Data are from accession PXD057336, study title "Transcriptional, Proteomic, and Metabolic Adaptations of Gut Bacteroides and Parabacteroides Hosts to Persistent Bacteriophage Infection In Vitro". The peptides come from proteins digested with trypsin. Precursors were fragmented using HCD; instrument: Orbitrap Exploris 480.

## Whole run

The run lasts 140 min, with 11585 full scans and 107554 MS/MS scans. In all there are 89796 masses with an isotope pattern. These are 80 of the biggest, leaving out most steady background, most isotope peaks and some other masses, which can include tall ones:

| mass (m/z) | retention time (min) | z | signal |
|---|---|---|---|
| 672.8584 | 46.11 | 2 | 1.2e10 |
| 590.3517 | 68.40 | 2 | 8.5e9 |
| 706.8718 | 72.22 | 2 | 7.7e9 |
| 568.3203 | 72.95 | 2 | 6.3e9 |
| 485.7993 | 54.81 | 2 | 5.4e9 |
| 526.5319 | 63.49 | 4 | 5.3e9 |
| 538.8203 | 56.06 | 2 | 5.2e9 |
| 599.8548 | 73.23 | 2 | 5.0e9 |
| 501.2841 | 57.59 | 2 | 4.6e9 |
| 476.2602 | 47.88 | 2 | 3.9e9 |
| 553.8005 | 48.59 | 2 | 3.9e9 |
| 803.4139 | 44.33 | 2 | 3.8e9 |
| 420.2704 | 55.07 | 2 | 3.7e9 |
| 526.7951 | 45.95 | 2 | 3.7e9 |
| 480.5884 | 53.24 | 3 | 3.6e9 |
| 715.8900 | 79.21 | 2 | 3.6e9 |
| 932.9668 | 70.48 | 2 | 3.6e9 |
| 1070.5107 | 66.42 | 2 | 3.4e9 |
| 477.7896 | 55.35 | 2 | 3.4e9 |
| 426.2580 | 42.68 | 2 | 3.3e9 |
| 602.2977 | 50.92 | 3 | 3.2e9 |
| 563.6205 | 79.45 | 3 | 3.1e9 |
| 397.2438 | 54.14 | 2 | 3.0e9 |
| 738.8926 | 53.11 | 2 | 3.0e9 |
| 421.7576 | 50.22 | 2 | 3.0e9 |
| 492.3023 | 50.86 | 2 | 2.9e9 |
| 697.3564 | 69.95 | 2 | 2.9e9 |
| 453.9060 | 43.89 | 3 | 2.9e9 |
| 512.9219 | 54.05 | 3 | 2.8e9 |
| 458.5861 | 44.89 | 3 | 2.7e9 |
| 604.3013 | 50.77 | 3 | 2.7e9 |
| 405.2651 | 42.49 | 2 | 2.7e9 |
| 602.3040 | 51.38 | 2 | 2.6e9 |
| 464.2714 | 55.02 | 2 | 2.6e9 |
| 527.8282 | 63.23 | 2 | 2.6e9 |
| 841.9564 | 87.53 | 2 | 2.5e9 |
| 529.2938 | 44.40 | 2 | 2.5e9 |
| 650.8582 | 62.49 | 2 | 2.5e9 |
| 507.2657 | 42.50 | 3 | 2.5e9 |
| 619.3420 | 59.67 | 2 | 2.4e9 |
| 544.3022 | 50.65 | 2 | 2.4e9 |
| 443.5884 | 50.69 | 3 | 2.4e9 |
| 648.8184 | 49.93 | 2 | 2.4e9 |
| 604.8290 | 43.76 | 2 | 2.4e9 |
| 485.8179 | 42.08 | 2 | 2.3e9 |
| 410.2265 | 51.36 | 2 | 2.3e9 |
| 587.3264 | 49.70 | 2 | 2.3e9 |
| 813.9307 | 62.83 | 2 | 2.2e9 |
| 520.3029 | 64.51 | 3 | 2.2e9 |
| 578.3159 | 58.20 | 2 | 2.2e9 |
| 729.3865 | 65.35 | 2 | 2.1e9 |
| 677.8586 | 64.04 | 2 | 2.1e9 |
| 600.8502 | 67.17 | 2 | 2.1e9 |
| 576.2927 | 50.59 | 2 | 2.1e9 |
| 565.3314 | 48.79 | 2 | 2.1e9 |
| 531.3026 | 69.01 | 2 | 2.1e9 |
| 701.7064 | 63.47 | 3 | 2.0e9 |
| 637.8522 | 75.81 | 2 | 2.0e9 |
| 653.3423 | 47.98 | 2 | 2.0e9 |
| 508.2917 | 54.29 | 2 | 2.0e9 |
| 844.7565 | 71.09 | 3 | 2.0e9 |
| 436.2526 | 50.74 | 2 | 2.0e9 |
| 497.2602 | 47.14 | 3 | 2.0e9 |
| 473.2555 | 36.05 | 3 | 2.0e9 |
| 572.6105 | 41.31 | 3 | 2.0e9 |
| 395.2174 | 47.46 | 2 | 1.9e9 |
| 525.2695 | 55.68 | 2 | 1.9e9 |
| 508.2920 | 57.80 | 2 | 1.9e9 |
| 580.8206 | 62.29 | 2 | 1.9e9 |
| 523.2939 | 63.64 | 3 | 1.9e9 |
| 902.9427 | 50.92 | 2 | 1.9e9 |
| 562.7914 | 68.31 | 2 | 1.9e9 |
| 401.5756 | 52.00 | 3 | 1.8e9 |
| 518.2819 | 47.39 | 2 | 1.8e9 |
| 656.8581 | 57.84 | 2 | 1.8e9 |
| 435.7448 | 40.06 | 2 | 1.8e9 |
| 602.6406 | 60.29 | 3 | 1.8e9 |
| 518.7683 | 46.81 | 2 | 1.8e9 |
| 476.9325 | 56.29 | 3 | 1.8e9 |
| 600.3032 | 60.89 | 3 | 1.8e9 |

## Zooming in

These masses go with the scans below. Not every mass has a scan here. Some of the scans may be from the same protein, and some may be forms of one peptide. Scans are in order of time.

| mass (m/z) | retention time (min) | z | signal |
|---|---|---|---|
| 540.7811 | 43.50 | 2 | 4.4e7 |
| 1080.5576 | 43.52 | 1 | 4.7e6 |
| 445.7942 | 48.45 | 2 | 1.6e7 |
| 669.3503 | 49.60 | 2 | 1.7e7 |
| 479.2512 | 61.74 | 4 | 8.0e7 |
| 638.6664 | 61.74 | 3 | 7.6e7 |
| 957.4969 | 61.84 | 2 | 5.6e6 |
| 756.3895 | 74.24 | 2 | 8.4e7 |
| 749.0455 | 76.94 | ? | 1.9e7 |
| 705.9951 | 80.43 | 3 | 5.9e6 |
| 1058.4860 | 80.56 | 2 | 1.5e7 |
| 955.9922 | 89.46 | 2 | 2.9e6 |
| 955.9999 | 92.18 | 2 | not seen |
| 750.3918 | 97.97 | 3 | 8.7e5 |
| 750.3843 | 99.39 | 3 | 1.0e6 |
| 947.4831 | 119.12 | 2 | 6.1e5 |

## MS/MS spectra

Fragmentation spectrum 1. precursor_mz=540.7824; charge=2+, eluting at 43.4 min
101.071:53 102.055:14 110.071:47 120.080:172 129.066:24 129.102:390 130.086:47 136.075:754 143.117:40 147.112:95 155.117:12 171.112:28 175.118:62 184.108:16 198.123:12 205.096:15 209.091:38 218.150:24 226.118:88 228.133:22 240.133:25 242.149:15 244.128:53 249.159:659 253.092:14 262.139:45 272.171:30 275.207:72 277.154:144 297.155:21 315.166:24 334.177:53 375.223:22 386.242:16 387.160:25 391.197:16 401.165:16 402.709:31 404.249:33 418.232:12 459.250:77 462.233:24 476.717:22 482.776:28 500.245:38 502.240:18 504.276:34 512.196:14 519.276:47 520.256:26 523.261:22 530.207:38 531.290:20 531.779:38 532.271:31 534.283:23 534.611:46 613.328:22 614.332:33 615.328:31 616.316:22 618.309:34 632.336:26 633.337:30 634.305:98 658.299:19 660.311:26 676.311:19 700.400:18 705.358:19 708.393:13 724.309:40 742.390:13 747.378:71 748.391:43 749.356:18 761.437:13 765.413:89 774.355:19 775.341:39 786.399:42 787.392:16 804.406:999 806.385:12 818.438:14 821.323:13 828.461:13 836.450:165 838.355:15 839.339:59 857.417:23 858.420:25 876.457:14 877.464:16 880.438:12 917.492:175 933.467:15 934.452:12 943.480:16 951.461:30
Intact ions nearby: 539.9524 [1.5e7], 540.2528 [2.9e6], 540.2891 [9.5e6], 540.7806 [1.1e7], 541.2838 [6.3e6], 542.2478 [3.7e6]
Best hit: YLGLDDEKK (confidence 0.99)
Protein: Thioredoxin reductase (BILFYP9_03407, A0A6N2WF60, Bacteroides intestinalis)
Peak labels:
- 102.06: E immonium
- 129.10: y1-H2O
- 130.09: y1-NH3
- 136.08: Y immonium
- 143.12: LG-CO internal
- 147.11: y1
- 171.11: LG internal
- 249.16: a2
- 275.21: y2
- 277.15: b2
- 334.18: b3
- 386.24: y3-H2O
- 401.17: GLDD internal
- 402.71: y7^2
- 404.25: y3
- 459.25: y8^2
- 519.28: y4
- 531.78: prec-H2O^2
- 532.27: prec-NH3^2
- 634.31: y5
- 786.40: y7-H2O
- 804.41: y7
- 917.49: y8
- 934.45: b8
Probable second peptide in the scan: RDDLLQDKQTLDR (3+), giving y1 175.12, b3 387.16, b4 500.25, y4 504.28, b5 613.33, y5 632.34

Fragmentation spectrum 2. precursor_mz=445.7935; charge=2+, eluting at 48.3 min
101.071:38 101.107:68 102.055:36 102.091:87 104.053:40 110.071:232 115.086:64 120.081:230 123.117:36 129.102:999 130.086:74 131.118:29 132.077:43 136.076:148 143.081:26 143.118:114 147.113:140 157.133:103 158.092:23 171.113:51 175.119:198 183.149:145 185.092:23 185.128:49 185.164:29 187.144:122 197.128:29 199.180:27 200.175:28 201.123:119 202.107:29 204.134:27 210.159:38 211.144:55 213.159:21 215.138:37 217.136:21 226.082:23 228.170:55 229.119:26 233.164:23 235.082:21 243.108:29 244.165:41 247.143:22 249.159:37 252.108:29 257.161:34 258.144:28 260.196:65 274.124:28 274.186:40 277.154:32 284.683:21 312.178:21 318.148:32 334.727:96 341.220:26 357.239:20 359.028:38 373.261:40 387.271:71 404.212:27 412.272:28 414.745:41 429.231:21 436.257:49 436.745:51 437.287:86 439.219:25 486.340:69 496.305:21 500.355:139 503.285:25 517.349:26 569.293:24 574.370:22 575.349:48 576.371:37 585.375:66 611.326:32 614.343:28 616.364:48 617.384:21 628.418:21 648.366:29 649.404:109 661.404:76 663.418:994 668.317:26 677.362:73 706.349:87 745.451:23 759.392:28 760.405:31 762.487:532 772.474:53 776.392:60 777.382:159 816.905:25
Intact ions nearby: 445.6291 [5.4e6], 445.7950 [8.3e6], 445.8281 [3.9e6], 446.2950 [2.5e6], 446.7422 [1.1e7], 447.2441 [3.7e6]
Best hit: KVYLIVR (confidence 0.99)
Protein: Thioredoxin reductase (BILFYP9_03407, A0A6N2WF60, Bacteroides intestinalis)
Peak labels:
- 101.11: a1
- 136.08: Y immonium
- 158.09: y1-NH3
- 175.12: y1
- 200.18: a2
- 210.16: b2-H2O
- 211.14: b2-NH3
- 228.17: b2
- 257.16: y2-NH3
- 274.19: y2
- 387.27: y3
- 500.36: y4
- 663.42: y5
- 762.49: y6
Probable second peptide in the scan: IC[+57.0215]LVAEGK (2+), giving y1 147.11, y2 204.13, b2 274.12, y4 404.21, y5 503.29, y6 616.36, y7 776.39

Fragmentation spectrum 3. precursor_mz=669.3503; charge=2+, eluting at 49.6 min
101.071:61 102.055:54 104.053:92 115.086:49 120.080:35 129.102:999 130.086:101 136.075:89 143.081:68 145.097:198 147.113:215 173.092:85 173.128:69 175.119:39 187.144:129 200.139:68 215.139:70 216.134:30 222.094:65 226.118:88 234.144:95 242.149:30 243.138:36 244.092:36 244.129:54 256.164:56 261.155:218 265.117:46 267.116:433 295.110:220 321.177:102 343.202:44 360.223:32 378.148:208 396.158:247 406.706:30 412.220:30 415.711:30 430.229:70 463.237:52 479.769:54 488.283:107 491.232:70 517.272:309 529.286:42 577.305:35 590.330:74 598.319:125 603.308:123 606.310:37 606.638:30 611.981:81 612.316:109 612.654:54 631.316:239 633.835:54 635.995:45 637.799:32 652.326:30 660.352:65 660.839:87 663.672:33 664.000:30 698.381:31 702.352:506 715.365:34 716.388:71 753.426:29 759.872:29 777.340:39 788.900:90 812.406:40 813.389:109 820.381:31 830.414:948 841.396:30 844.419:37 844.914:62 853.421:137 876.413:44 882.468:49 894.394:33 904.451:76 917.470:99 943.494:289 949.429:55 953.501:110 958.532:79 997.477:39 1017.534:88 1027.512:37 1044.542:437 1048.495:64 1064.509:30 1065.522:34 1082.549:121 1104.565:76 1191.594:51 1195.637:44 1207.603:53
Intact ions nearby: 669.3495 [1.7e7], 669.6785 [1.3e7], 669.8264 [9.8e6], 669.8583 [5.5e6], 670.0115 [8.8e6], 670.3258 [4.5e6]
Best hit: AALEAERYLSSK (confidence 0.90)
Protein: Thioredoxin reductase (BILFYP9_03407, A0A6N2WF60, Bacteroides intestinalis)
Peak labels:
- 102.06: E immonium
- 115.09: a2
- 129.10: y1-H2O
- 130.09: y1-NH3
- 136.08: Y immonium
- 143.08: b2
- 147.11: y1
- 216.13: y2-H2O
- 234.14: y2
- 256.16: b3
- 321.18: y3
- 598.32: y10^2
- 633.84: y11^2
- 660.35: prec-H2O^2
- 660.84: prec-NH3^2
- 753.43: y6
- 882.47: y7
- 904.45: b8
- 953.50: y8
- 1017.53: b9
- 1065.52: y9-NH3
- 1082.55: y9
- 1104.57: b10
- 1191.59: b11
- 1195.64: y10
Probable second peptide in the scan: TAKEFNEEVKNIDGAVNK (3+), giving b2 173.09, y2 261.16, y3 360.22, b4 430.23, y5 488.28, y6 603.31, y7 716.39, b7 820.38, b8 949.43, y9 958.53, b9 1048.50

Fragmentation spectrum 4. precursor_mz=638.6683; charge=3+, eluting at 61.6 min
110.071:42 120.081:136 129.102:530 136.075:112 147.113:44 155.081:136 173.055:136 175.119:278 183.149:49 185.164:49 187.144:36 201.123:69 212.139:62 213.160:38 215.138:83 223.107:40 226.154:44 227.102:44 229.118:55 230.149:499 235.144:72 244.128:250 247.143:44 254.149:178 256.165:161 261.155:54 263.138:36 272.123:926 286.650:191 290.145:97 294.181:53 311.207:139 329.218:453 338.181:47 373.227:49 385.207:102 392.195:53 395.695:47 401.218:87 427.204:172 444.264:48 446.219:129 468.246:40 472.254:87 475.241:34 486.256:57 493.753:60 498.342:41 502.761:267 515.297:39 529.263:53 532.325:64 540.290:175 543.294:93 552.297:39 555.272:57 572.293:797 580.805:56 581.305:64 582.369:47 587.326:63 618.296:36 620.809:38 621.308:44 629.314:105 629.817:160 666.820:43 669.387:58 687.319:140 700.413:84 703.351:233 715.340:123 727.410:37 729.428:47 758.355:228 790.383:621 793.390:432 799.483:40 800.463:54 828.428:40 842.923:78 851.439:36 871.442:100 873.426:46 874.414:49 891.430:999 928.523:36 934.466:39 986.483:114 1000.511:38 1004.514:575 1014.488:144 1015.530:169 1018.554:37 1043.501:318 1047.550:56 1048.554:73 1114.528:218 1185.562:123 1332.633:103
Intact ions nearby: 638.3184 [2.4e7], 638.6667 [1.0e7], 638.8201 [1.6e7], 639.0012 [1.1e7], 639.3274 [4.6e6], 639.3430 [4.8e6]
Best hit: TKVPGVFAAGDIADPHYR (confidence 0.99)
Protein: Thioredoxin reductase (BILFYP9_03407, A0A6N2WF60, Bacteroides intestinalis)
Peak labels:
- 110.07: H immonium
- 120.08: F immonium
- 136.08: Y immonium
- 175.12: y1
- 212.14: b2-H2O
- 230.15: b2
- 254.15: VPG internal
- 286.65: y4^2
- 311.21: b3-H2O
- 329.22: b3
- 338.18: y2
- 401.22: PGVF internal
- 472.25: PGVFA internal
- 475.24: y3
- 529.26: y15^3
- 543.29: PGVFAA internal
- 555.27: y4-NH3
- 572.29: y4
- 666.82: y12^2
- 687.32: y5
- 729.43: b7
- 758.36: y6
- 793.39: y15^2
- 800.46: b8
- 842.92: y16^2
- 871.44: y7
- 928.52: b10
- 1114.53: y10
- 1185.56: y11
- 1332.63: y12
Probable second peptide in the scan: DGVLTSYLHDR (2+), giving b2 173.06, b3 272.12, y2 290.15, b4 385.21, y3 427.20, b5 486.26, y4 540.29, y5 703.35, y6 790.38, y7 891.43, y8 1004.51

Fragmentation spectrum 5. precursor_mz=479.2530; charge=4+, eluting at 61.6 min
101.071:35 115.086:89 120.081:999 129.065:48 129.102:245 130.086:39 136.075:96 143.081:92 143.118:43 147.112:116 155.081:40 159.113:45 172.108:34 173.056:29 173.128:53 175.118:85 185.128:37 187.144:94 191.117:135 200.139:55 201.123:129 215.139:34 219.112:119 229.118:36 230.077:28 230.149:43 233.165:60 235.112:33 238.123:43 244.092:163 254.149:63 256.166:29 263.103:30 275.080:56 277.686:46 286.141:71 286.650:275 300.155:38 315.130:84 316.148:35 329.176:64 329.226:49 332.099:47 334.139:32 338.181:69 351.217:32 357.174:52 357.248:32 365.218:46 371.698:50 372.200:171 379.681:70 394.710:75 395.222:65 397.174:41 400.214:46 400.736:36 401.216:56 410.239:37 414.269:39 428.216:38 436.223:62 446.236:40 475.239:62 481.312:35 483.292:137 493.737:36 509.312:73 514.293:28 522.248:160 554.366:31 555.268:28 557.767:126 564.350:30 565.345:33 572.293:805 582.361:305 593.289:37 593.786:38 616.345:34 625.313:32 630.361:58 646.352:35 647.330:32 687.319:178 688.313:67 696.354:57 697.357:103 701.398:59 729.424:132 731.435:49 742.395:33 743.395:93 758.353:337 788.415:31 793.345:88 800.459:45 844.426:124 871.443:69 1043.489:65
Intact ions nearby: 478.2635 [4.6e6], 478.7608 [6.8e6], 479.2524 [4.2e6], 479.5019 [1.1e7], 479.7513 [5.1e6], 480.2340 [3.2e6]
Same neutral mass as scan 4, at another charge and at about the same time. The peaks in common include scan 4's y1, y2, y3, y4, y4^2, y5, y6 and y7.
Best hit: TKVPGVFAAGDIADPHYR (confidence 0.99)
Protein: Thioredoxin reductase (BILFYP9_03407, A0A6N2WF60, Bacteroides intestinalis)
Peak labels:
- 101.07: AG-CO internal
- 115.09: AA-CO internal
- 120.08: F immonium
- 129.07: AG internal
- 136.08: Y immonium
- 143.08: AA internal
- 155.08: PG internal
- 173.06: GD internal
- 175.12: y1
- 185.13: IA internal
- 191.12: FA-CO internal
- 201.12: DI-CO internal
- 219.11: FA internal
- 229.12: DI internal
- 230.15: b2
- 238.12: y3^2
- 244.09: AGD internal
- 254.15: VPG internal
- 286.14: GDI internal
- 286.65: y4^2
- 300.16: DIA internal
- 315.13: AAGD internal
- 338.18: y2
- 357.17: AGDI internal
- 365.22: b7^2
- 379.68: y6^2
- 400.74: b8^2
- 401.22: PGVF internal
- 436.22: y7^2
- 475.24: y3
- 483.29: b5
- 493.74: y8^2
- 522.25: y9^2
- 554.37: a6
- 555.27: y4-NH3
- 557.77: y10^2
- 564.35: b6-H2O
- 572.29: y4
- 582.36: b6
- 593.29: y11^2
- 593.79: y11^2 13C
- 687.32: y5
- 729.42: b7
- 758.35: y6
- 800.46: b8
- 871.44: y7
- 1043.49: y9

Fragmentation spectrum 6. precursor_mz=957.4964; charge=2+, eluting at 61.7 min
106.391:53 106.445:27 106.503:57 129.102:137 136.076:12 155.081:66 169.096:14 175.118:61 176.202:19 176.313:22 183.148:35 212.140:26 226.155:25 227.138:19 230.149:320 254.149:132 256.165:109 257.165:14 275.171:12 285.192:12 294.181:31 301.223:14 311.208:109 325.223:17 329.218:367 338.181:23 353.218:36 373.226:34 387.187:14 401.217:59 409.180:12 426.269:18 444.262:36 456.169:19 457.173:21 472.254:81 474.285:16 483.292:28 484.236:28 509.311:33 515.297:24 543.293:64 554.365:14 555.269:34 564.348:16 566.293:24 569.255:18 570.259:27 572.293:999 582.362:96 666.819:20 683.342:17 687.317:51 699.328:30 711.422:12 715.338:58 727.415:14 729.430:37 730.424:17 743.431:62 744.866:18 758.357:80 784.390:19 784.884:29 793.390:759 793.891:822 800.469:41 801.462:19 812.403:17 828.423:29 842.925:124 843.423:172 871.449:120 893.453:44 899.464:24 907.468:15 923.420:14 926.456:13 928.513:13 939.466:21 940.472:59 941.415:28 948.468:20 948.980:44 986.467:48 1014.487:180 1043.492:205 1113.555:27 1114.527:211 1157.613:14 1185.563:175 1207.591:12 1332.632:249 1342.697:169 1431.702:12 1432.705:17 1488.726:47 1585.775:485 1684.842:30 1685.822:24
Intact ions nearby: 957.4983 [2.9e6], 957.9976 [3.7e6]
The same neutral mass as scan 5, in a different charge state and at about the same time. Recurring here: scan 5's b8, y1, y2, y4, y5, y6, y7 and y9.
Best hit: TKVPGVFAAGDIADPHYR (confidence 0.99)
Protein: Thioredoxin reductase (BILFYP9_03407, A0A6N2WF60, Bacteroides intestinalis)
Peak labels:
- 136.08: Y immonium
- 155.08: PG internal
- 175.12: y1
- 212.14: b2-H2O
- 230.15: b2
- 254.15: VPG internal
- 301.22: a3
- 311.21: b3-H2O
- 325.22: KVP internal
- 329.22: b3
- 338.18: y2
- 353.22: VPGV internal
- 401.22: PGVF internal
- 426.27: b4
- 472.25: PGVFA internal
- 483.29: b5
- 543.29: PGVFAA internal
- 554.37: a6
- 555.27: y4-NH3
- 564.35: b6-H2O
- 572.29: y4
- 582.36: b6
- 666.82: y12^2
- 687.32: y5
- 711.42: b7-H2O
- 729.43: b7
- 744.87: y14^2
- 758.36: y6
- 784.39: y15-H2O^2
- 784.88: y15-NH3^2
- 793.39: y15^2
- 793.89: y15^2 13C
- 800.47: b8
- 842.93: y16^2
- 843.42: y16^2 13C
- 871.45: y7
- 948.98: prec-NH3^2
- 986.47: y8
- 1043.49: y9
- 1114.53: y10
- 1185.56: y11
- 1332.63: y12
- 1342.70: b14
- 1431.70: y13
- 1432.71: y13 13C
- 1488.73: y14
- 1585.78: y15
- 1684.84: y16

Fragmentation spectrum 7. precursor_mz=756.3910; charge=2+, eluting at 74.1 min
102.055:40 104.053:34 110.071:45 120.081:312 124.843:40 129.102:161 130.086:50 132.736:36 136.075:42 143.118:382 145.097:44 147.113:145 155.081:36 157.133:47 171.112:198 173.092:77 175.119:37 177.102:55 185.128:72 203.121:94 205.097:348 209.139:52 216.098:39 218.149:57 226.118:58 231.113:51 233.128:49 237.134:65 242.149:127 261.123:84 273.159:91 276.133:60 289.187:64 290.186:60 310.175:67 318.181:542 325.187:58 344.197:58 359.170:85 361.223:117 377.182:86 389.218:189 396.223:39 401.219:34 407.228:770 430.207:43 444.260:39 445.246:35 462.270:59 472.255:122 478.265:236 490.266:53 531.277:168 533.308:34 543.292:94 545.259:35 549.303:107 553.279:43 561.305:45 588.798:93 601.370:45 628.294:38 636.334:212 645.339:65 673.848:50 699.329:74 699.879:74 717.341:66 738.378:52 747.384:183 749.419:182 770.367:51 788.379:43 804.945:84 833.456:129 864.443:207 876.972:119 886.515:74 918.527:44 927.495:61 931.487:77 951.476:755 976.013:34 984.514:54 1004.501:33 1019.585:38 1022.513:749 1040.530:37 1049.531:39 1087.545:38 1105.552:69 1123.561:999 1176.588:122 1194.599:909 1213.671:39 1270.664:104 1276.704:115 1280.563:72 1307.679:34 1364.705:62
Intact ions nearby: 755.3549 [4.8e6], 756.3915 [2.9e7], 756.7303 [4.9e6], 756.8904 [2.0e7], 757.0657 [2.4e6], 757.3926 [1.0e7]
Best hit: FGIATASDLSAAPYK (confidence 0.99)
Protein: Thioredoxin reductase (BILFYP9_03407, A0A6N2WF60, Bacteroides intestinalis)
Peak labels:
- 120.08: F immonium
- 129.10: y1-H2O
- 130.09: y1-NH3
- 136.08: Y immonium
- 145.10: AT-CO internal
- 147.11: y1
- 155.08: AT-H2O internal
- 157.13: IA-CO internal
- 173.09: AT internal
- 177.10: a2
- 185.13: IA internal
- 205.10: b2
- 233.13: PY-CO internal
- 242.15: GIA internal
- 261.12: PY internal
- 290.19: a3
- 310.18: y2
- 318.18: b3
- 361.22: a4
- 389.22: b4
- 407.23: y3
- 462.27: a5
- 472.26: b5-H2O
- 478.27: y4
- 490.27: b5
- 533.31: a6
- 543.29: b6-H2O
- 549.30: y5
- 553.28: y11-H2O^2
- 561.31: b6
- 588.80: y12-H2O^2
- 636.33: y6
- 645.34: y13-H2O^2
- 673.85: y14-H2O^2
- 747.38: prec-H2O^2
- 749.42: y7
- 864.44: y8
- 951.48: y9
- 1004.50: y10-H2O
- 1022.51: y10
- 1087.55: b12-H2O
- 1105.55: b12
- 1123.56: y11
- 1176.59: y12-H2O
- 1194.60: y12
- 1307.68: y13
- 1364.71: y14
Probable second peptide in the scan: GIENTSGPLGQGHTFAVGAAIAAK (3+), giving b2 171.11, y2 218.15, y3 289.19, y7 601.37, y11 1019.59, y13 1213.67

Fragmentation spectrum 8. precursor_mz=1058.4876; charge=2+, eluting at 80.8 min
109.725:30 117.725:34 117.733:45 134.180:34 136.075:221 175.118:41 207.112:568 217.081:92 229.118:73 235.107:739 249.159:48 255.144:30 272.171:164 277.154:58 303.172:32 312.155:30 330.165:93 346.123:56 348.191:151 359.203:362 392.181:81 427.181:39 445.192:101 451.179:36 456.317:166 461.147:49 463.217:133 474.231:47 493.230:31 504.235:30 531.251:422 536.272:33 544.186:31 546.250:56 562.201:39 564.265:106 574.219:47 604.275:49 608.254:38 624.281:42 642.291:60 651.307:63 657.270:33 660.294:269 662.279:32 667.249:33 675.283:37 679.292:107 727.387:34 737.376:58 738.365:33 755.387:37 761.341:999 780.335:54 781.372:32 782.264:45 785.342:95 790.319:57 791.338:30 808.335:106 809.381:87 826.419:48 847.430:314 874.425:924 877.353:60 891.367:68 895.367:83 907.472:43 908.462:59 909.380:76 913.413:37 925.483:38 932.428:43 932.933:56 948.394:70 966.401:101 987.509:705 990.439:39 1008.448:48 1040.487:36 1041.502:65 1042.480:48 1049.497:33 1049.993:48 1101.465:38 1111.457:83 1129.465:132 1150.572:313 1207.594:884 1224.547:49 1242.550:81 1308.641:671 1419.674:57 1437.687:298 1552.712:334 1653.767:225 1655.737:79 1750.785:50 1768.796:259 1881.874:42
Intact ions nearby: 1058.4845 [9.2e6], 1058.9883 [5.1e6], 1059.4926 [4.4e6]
Best hit: AYLDTDETGYIITEGDSPR (confidence 0.99)
Protein: Thioredoxin reductase (BILFYP9_03407, A0A6N2WF60, Bacteroides intestinalis)
Peak labels:
- 136.08: Y immonium
- 175.12: y1
- 207.11: a2
- 217.08: DT internal
- 229.12: LD internal
- 235.11: b2
- 249.16: YL-CO internal
- 255.14: y2-NH3
- 272.17: y2
- 277.15: YL internal
- 312.16: LDT-H2O internal
- 330.17: LDT internal
- 346.12: TDE internal
- 348.19: b3
- 359.20: y3
- 392.18: YLD internal
- 445.19: LDTD internal
- 451.18: ETGY internal
- 461.15: DTDE internal
- 463.22: b4
- 474.23: y4
- 493.23: YLDT internal
- 531.25: y5
- 536.27: a5
- 546.25: b5-H2O
- 564.27: b5
- 660.29: y6
- 679.29: b6
- 761.34: y7
- 780.34: a7
- 790.32: b7-H2O
- 808.34: b7
- 874.43: y8
- 891.37: b8-H2O
- 909.38: b8
- 932.43: y17-H2O^2
- 932.93: y17-H2O^2 13C
- 948.39: b9-H2O
- 966.40: b9
- 987.51: y9
- 1101.47: a10
- 1111.46: b10-H2O
- 1129.47: b10
- 1150.57: y10
- 1207.59: y11
- 1224.55: b11-H2O
- 1242.55: b11
- 1308.64: y12
- 1419.67: y13-H2O
- 1437.69: y13
- 1552.71: y14
- 1653.77: y15
- 1750.79: y16-H2O
- 1768.80: y16
- 1881.87: y17

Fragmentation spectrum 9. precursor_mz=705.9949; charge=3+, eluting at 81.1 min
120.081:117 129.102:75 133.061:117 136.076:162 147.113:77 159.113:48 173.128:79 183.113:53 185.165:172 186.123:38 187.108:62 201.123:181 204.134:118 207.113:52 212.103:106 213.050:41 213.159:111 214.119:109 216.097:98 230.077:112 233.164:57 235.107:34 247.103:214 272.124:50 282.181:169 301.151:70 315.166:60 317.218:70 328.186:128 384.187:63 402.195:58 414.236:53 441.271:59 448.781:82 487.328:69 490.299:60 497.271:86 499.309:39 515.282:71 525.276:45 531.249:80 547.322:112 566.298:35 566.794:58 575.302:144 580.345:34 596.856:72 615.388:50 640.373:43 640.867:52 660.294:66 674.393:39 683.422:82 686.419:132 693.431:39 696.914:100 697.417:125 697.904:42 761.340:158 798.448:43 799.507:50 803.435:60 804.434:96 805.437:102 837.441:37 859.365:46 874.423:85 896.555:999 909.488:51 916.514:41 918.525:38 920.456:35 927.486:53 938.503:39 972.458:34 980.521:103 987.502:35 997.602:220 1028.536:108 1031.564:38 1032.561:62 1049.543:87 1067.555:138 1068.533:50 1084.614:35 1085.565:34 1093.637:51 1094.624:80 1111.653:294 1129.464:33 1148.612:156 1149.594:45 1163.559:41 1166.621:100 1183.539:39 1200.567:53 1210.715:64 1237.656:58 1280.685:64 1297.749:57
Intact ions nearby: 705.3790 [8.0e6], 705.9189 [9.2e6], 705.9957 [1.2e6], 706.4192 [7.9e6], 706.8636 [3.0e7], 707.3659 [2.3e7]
Same neutral mass as scan 8, in a different charge state and at about the same time. Recurring here: scan 8's b2, b10, y5, y6, y7, y8 and y9.
Best hit: AYLDTDETGYIITEGDSPR (confidence 0.90)
Protein: Thioredoxin reductase (BILFYP9_03407, A0A6N2WF60, Bacteroides intestinalis)
Peak labels:
- 136.08: Y immonium
- 207.11: a2
- 235.11: b2
- 531.25: y5
- 660.29: y6
- 761.34: y7
- 874.42: y8
- 987.50: y9
- 1129.46: b10
Probable second peptide in the scan: VLDLIAHM[+15.9949]ASVNN (2+), giving y1 133.06, b2 213.16, y2 247.10, b3 328.19, b4 441.27, y8 859.37, b8 909.49, y9 972.46, b9 980.52, b10 1067.56, b11 1166.62, y11 1200.57

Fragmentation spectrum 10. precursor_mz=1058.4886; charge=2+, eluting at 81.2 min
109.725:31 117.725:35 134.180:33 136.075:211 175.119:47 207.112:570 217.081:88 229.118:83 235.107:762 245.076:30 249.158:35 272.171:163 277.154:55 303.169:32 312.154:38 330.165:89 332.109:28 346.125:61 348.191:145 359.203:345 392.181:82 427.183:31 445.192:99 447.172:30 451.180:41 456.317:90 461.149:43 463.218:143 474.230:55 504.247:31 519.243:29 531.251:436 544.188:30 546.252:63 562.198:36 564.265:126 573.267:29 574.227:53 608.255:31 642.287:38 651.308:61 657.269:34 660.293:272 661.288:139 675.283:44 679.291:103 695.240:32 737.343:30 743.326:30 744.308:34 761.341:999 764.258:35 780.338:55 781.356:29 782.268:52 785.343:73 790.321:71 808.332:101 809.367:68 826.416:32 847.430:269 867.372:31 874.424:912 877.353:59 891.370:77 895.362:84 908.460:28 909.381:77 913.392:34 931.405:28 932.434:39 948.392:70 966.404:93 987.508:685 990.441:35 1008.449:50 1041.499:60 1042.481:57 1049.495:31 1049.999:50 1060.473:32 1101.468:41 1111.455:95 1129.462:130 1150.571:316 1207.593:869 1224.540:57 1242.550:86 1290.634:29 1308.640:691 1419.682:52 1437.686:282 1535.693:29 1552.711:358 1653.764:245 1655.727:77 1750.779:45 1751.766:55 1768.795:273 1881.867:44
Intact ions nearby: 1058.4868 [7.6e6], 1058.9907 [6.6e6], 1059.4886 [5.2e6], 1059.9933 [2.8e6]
Same neutral mass as scan 9, at another charge and at about the same time. The peaks in common include that scan's b2, b10, y5, y6, y7, y8 and y9.
Best hit: AYLDTDETGYIITEGDSPR (confidence 0.99)
Protein: Thioredoxin reductase (BILFYP9_03407, A0A6N2WF60, Bacteroides intestinalis)
Peak labels:
- 136.08: Y immonium
- 175.12: y1
- 207.11: a2
- 217.08: DT internal
- 229.12: LD internal
- 235.11: b2
- 245.08: DE internal
- 249.16: YL-CO internal
- 272.17: y2
- 277.15: YL internal
- 312.15: LDT-H2O internal
- 330.17: LDT internal
- 332.11: DTD internal
- 346.13: TDE internal
- 348.19: b3
- 359.20: y3
- 392.18: YLD internal
- 445.19: LDTD internal
- 447.17: TDET internal
- 451.18: ETGY internal
- 461.15: DTDE internal
- 463.22: b4
- 474.23: y4
- 531.25: y5
- 546.25: b5-H2O
- 564.27: b5
- 642.29: y6-H2O
- 660.29: y6
- 661.29: b6-H2O
- 679.29: b6
- 743.33: y7-H2O
- 744.31: y7-NH3
- 761.34: y7
- 780.34: a7
- 790.32: b7-H2O
- 808.33: b7
- 874.42: y8
- 891.37: b8-H2O
- 909.38: b8
- 932.43: y17-H2O^2
- 948.39: b9-H2O
- 966.40: b9
- 987.51: y9
- 1101.47: a10
- 1111.46: b10-H2O
- 1129.46: b10
- 1150.57: y10
- 1207.59: y11
- 1224.54: b11-H2O
- 1242.55: b11
- 1290.63: y12-H2O
- 1308.64: y12
- 1419.68: y13-H2O
- 1437.69: y13
- 1535.69: y14-NH3
- 1552.71: y14
- 1653.76: y15
- 1750.78: y16-H2O
- 1751.77: y16-NH3
- 1768.80: y16
- 1881.87: y17

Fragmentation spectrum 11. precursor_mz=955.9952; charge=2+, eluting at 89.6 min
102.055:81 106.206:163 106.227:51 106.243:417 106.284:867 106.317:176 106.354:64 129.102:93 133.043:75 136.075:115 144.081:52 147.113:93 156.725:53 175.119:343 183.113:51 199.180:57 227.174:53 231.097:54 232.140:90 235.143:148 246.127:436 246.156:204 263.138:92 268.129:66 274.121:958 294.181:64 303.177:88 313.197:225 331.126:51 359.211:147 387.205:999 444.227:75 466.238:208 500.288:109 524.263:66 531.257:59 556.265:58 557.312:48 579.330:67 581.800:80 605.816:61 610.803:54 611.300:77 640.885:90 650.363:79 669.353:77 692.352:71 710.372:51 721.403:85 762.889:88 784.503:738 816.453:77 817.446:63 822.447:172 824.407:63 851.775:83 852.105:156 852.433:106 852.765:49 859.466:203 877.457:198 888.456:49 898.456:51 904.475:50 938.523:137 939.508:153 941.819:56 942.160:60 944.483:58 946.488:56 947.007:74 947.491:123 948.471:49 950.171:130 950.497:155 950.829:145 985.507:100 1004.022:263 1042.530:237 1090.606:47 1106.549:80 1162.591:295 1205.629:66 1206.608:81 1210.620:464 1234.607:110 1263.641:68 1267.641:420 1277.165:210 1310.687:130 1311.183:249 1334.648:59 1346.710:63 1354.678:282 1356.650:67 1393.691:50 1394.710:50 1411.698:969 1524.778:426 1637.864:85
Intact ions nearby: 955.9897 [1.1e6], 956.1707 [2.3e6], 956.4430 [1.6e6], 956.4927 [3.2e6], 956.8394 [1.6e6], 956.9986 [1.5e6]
Best hit: C[+57.0215]LIIGSGPAGYTAAIYAGR (confidence 0.99)
Protein: Thioredoxin reductase (BILFYP9_03407, A0A6N2WF60, Bacteroides intestinalis)
Peak labels:
- 133.04: a1
- 136.08: Y immonium
- 175.12: y1
- 199.18: LI-CO internal
- 227.17: LI internal
- 232.14: y2
- 246.13: a2
- 274.12: b2
- 303.18: y3
- 359.21: a3
- 387.21: b3
- 466.24: y4
- 500.29: b4
- 557.31: b5
- 579.33: y5
- 605.82: y12^2
- 650.36: y6
- 721.40: y7
- 762.89: y16^2
- 822.45: y8
- 985.51: y9
- 1042.53: y10
- 1210.62: y12
- 1267.64: y13
- 1354.68: y14
- 1393.69: y15-H2O
- 1411.70: y15
- 1524.78: y16
- 1637.86: y17

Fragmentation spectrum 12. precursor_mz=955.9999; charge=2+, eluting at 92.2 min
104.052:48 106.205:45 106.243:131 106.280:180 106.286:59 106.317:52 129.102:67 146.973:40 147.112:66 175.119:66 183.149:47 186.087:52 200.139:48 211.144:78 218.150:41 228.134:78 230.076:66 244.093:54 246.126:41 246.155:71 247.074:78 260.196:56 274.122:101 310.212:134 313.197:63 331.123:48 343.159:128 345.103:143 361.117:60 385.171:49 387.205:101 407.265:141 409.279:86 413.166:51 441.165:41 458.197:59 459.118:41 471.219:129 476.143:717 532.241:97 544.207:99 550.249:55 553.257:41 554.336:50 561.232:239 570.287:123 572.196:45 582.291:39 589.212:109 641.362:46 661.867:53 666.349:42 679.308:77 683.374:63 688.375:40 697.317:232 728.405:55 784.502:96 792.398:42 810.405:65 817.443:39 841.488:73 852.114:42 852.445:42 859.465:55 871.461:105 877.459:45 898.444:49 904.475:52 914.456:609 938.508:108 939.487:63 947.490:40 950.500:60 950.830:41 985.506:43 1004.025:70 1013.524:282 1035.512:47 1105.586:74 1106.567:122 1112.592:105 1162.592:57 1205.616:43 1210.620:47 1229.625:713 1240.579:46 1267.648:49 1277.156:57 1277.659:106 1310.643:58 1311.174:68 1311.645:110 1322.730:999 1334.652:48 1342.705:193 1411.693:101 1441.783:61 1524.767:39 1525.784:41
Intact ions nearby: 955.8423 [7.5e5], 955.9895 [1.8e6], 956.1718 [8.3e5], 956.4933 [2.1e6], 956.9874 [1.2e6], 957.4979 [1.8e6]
The same precursor as scan 11, but 3 min later. The peaks in common include scan 11's b2, b3, y1, y9, y12, y13, y15 and y16.
Best hit: C[+57.0215]LIIGSGPAGYTAAIYAGR (confidence 0.90)
Protein: Thioredoxin reductase (BILFYP9_03407, A0A6N2WF60, Bacteroides intestinalis)
Peak labels:
- 175.12: y1
- 246.13: a2
- 274.12: b2
- 387.21: b3
- 985.51: y9
- 1210.62: y12
- 1267.65: y13
- 1411.69: y15
- 1524.77: y16

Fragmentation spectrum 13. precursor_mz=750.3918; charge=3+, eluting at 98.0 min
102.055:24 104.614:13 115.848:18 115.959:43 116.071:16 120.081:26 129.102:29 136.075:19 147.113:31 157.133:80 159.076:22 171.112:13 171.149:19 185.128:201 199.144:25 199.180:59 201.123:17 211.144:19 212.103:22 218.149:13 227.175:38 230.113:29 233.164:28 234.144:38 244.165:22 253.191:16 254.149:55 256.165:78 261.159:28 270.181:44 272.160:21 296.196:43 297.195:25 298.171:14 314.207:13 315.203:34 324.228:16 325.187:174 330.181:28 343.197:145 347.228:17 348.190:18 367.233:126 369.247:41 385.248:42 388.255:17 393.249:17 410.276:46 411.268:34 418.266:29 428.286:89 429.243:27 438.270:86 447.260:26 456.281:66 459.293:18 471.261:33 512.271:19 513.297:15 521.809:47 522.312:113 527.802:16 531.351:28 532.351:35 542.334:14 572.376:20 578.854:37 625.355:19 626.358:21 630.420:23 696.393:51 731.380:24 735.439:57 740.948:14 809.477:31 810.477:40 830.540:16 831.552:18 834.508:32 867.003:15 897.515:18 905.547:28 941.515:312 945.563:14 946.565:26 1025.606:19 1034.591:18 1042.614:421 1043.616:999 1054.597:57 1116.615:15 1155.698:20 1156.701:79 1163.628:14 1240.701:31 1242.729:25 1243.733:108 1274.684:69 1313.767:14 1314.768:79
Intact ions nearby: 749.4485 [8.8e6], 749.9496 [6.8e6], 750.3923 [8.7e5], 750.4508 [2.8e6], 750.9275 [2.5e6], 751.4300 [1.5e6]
Best hit: VVAVVGGGDTAC[+57.0215]EEAVYLAGLAK (confidence 0.90)
Protein: Thioredoxin reductase (BILFYP9_03407, A0A6N2WF60, Bacteroides intestinalis)
Peak labels:
- 102.06: E immonium
- 129.10: y1-H2O
- 136.08: Y immonium
- 147.11: y1
- 171.15: a2
- 199.14: b2
- 201.12: y2-NH3
- 218.15: y2
- 270.18: b3
- 314.21: y3-NH3
- 369.25: b4
- 388.26: y4
- 459.29: y5
- 572.38: y6
- 735.44: y7
- 834.51: y8
- 905.55: y9
- 1034.59: y10
- 1163.63: y11
Probable second peptide in the scan: LAASLPDTVVLAISK (2+), giving b2 185.13, y2 234.14, b3 256.17, b4 343.20, y3 347.23, y4 418.27, b5 456.28, y5 531.35, y6 630.42, y9 945.56, y10 1042.61, y11 1155.70, y12 1242.73, y13 1313.77

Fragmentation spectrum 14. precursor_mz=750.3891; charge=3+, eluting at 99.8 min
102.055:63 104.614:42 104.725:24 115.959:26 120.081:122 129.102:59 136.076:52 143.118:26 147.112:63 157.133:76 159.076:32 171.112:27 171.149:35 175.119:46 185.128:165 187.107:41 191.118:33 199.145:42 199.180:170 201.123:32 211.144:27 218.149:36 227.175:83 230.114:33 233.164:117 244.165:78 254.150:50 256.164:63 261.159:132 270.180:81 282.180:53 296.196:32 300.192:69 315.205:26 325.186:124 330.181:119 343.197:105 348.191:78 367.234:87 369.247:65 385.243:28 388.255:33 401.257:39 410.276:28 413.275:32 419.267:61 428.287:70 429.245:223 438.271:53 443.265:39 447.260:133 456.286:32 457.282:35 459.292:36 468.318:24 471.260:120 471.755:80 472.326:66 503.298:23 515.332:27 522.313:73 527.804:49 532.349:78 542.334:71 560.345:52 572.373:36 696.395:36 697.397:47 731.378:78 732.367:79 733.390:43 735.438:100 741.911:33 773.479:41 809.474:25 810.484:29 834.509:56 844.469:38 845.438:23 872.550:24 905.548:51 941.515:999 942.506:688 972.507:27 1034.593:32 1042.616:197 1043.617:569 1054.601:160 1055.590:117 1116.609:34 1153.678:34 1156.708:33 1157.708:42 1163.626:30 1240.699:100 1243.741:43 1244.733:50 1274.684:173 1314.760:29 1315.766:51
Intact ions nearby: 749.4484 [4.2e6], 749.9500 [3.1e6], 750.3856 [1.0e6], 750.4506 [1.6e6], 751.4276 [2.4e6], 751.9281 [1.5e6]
The same precursor as scan 13, but 2 min later. Recurring here: that scan's y4, y5, y6, y7, y8, y9, y10 and y11.
Best hit: VVAVVGGGDTAC[+57.0215]EEAVYLAGLAK (confidence 0.90)
Protein: Thioredoxin reductase (BILFYP9_03407, A0A6N2WF60, Bacteroides intestinalis)
Peak labels:
- 102.06: E immonium
- 129.10: y1-H2O
- 136.08: Y immonium
- 147.11: y1
- 171.15: a2
- 199.15: b2
- 201.12: y2-NH3
- 218.15: y2
- 270.18: b3
- 369.25: b4
- 388.26: y4
- 459.29: y5
- 468.32: b5
- 572.37: y6
- 735.44: y7
- 834.51: y8
- 905.55: y9
- 1034.59: y10
- 1163.63: y11

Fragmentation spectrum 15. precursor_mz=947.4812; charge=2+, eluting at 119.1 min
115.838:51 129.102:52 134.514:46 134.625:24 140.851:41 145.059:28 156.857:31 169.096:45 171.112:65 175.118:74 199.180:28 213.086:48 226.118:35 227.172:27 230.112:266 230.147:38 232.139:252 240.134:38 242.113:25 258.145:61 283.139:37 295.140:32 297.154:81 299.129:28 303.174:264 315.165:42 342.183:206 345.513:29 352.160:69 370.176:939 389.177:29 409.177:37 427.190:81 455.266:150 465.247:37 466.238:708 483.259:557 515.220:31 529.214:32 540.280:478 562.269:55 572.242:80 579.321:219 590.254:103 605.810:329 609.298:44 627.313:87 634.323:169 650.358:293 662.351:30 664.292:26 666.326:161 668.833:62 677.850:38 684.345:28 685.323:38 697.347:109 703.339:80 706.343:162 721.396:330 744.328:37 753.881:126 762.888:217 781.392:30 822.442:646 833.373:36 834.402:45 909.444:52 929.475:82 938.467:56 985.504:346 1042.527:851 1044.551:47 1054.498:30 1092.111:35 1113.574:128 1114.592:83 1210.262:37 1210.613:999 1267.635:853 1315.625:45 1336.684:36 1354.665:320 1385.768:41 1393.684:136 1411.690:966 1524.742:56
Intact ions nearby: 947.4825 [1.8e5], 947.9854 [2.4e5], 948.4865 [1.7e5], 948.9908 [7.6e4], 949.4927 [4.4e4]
Compared with scan 11, the neutral mass is about 17.03 Da lighter. Recurring here: scan 11's y9, y10, y12, y12^2, y13, y14, y15 and y16^2. Moved by the same mass: scan 11's b3 to 370.18, b4 to 483.26, b5 to 540.28.
Best hit: C[+39.9949]LIIGSGPAGYTAAIYAGR (confidence 0.70)
Protein: Thioredoxin reductase (BILFYP9_03407, A0A6N2WF60, Bacteroides intestinalis), if the peptide is right
Peak labels:
- 145.06: GS internal
- 169.10: PA internal
- 171.11: IG internal
- 175.12: y1
- 199.18: LI-CO internal
- 226.12: GPA internal
- 227.17: LI internal
- 232.14: y2
- 240.13: IGS-H2O internal
- 242.11: SGP internal
- 258.15: IGS internal
- 283.14: GPAG internal
- 303.17: y3
- 315.17: IGSG internal
- 342.18: a3
- 370.18: b3
- 389.18: PAGY internal
- 455.27: a4
- 465.25: b4-H2O
- 466.24: y4
- 483.26: b4
- 540.28: b5
- 579.32: y5
- 605.81: y12^2
- 609.30: b6-H2O
- 627.31: b6
- 634.32: y13^2
- 650.36: y6
- 666.33: b7-H2O
- 668.83: y14-H2O^2
- 697.35: y15-H2O^2
- 706.34: y15^2
- 721.40: y7
- 753.88: y16-H2O^2
- 762.89: y16^2
- 781.39: b8
- 822.44: y8
- 909.44: b10
- 938.47: prec-H2O^2
- 985.50: y9
- 1042.53: y10
- 1054.50: b11-H2O
- 1210.61: y12
- 1267.64: y13
- 1315.63: b14
- 1354.67: y14
- 1393.68: y15-H2O
- 1411.69: y15

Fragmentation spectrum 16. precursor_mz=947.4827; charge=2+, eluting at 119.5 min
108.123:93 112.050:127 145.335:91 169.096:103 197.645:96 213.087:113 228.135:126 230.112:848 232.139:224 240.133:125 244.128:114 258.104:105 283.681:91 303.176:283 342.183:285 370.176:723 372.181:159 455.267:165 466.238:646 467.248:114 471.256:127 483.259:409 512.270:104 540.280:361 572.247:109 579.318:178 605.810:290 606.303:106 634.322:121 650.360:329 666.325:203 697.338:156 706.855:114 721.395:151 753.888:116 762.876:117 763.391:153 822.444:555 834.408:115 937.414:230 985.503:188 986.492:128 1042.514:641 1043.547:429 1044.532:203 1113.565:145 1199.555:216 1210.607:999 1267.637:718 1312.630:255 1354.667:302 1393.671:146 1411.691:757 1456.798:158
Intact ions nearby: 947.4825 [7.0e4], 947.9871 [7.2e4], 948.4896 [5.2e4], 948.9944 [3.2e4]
Compared with scan 11, the neutral mass is about 17.02 Da lighter. Shared peaks include that scan's y8, y9, y10, y12, y12^2, y13, y14 and y15. Shifted by that mass: scan 11's b3 to 370.18, b4 to 483.26, b5 to 540.28.
Best hit: C[+39.9949]LIIGSGPAGYTAAIYAGR (confidence 0.70)
Protein: Thioredoxin reductase (BILFYP9_03407, A0A6N2WF60, Bacteroides intestinalis), if the peptide is right
Peak labels:
- 169.10: PA internal
- 232.14: y2
- 244.13: TAA internal
- 303.18: y3
- 342.18: a3
- 370.18: b3
- 455.27: a4
- 466.24: y4
- 483.26: b4
- 540.28: b5
- 579.32: y5
- 605.81: y12^2
- 634.32: y13^2
- 650.36: y6
- 666.33: b7-H2O
- 697.34: y15-H2O^2
- 721.40: y7
- 753.89: y16-H2O^2
- 822.44: y8
- 834.41: b9-H2O
- 985.50: y9
- 1042.51: y10
- 1113.57: y11
- 1210.61: y12
- 1267.64: y13
- 1354.67: y14
- 1393.67: y15-H2O
- 1411.69: y15

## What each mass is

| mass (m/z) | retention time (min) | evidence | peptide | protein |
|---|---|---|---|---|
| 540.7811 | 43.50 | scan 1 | YLGLDDEKK | Thioredoxin reductase (A0A6N2WF60) |
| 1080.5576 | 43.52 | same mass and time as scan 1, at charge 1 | YLGLDDEKK | Thioredoxin reductase (A0A6N2WF60) |
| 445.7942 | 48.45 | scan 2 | KVYLIVR | Thioredoxin reductase (A0A6N2WF60) |
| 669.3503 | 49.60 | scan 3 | AALEAERYLSSK | Thioredoxin reductase (A0A6N2WF60) |
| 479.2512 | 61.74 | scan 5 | TKVPGVFAAGDIADPHYR | Thioredoxin reductase (A0A6N2WF60) |
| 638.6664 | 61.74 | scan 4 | TKVPGVFAAGDIADPHYR | Thioredoxin reductase (A0A6N2WF60) |
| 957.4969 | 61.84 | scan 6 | TKVPGVFAAGDIADPHYR | Thioredoxin reductase (A0A6N2WF60) |
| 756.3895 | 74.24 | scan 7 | FGIATASDLSAAPYK | Thioredoxin reductase (A0A6N2WF60) |
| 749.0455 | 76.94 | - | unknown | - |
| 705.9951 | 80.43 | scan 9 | AYLDTDETGYIITEGDSPR | Thioredoxin reductase (A0A6N2WF60) |
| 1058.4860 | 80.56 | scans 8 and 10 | AYLDTDETGYIITEGDSPR | Thioredoxin reductase (A0A6N2WF60) |
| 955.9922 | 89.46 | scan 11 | C[+57.0215]LIIGSGPAGYTAAIYAGR | Thioredoxin reductase (A0A6N2WF60) |
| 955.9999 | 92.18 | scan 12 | C[+57.0215]LIIGSGPAGYTAAIYAGR | Thioredoxin reductase (A0A6N2WF60) |
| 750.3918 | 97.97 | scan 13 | VVAVVGGGDTAC[+57.0215]EEAVYLAGLAK | Thioredoxin reductase (A0A6N2WF60) |
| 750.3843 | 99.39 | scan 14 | VVAVVGGGDTAC[+57.0215]EEAVYLAGLAK | Thioredoxin reductase (A0A6N2WF60) |
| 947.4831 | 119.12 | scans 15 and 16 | C[+39.9949]LIIGSGPAGYTAAIYAGR (uncertain) | Thioredoxin reductase (A0A6N2WF60), if the peptide is right |

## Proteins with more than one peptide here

- Scans 1, 2, 3, 4, 5, 6, 7, 8, 9, 10, 11, 12, 13 and 14: 8 peptides of Thioredoxin reductase (BILFYP9_03407, A0A6N2WF60, Bacteroides intestinalis). These scans cover residues 9-27, 82-96, 120-128, 149-178, 254-290 and 302-313 of its 316 residues. Scans 15 and 16 may belong here too.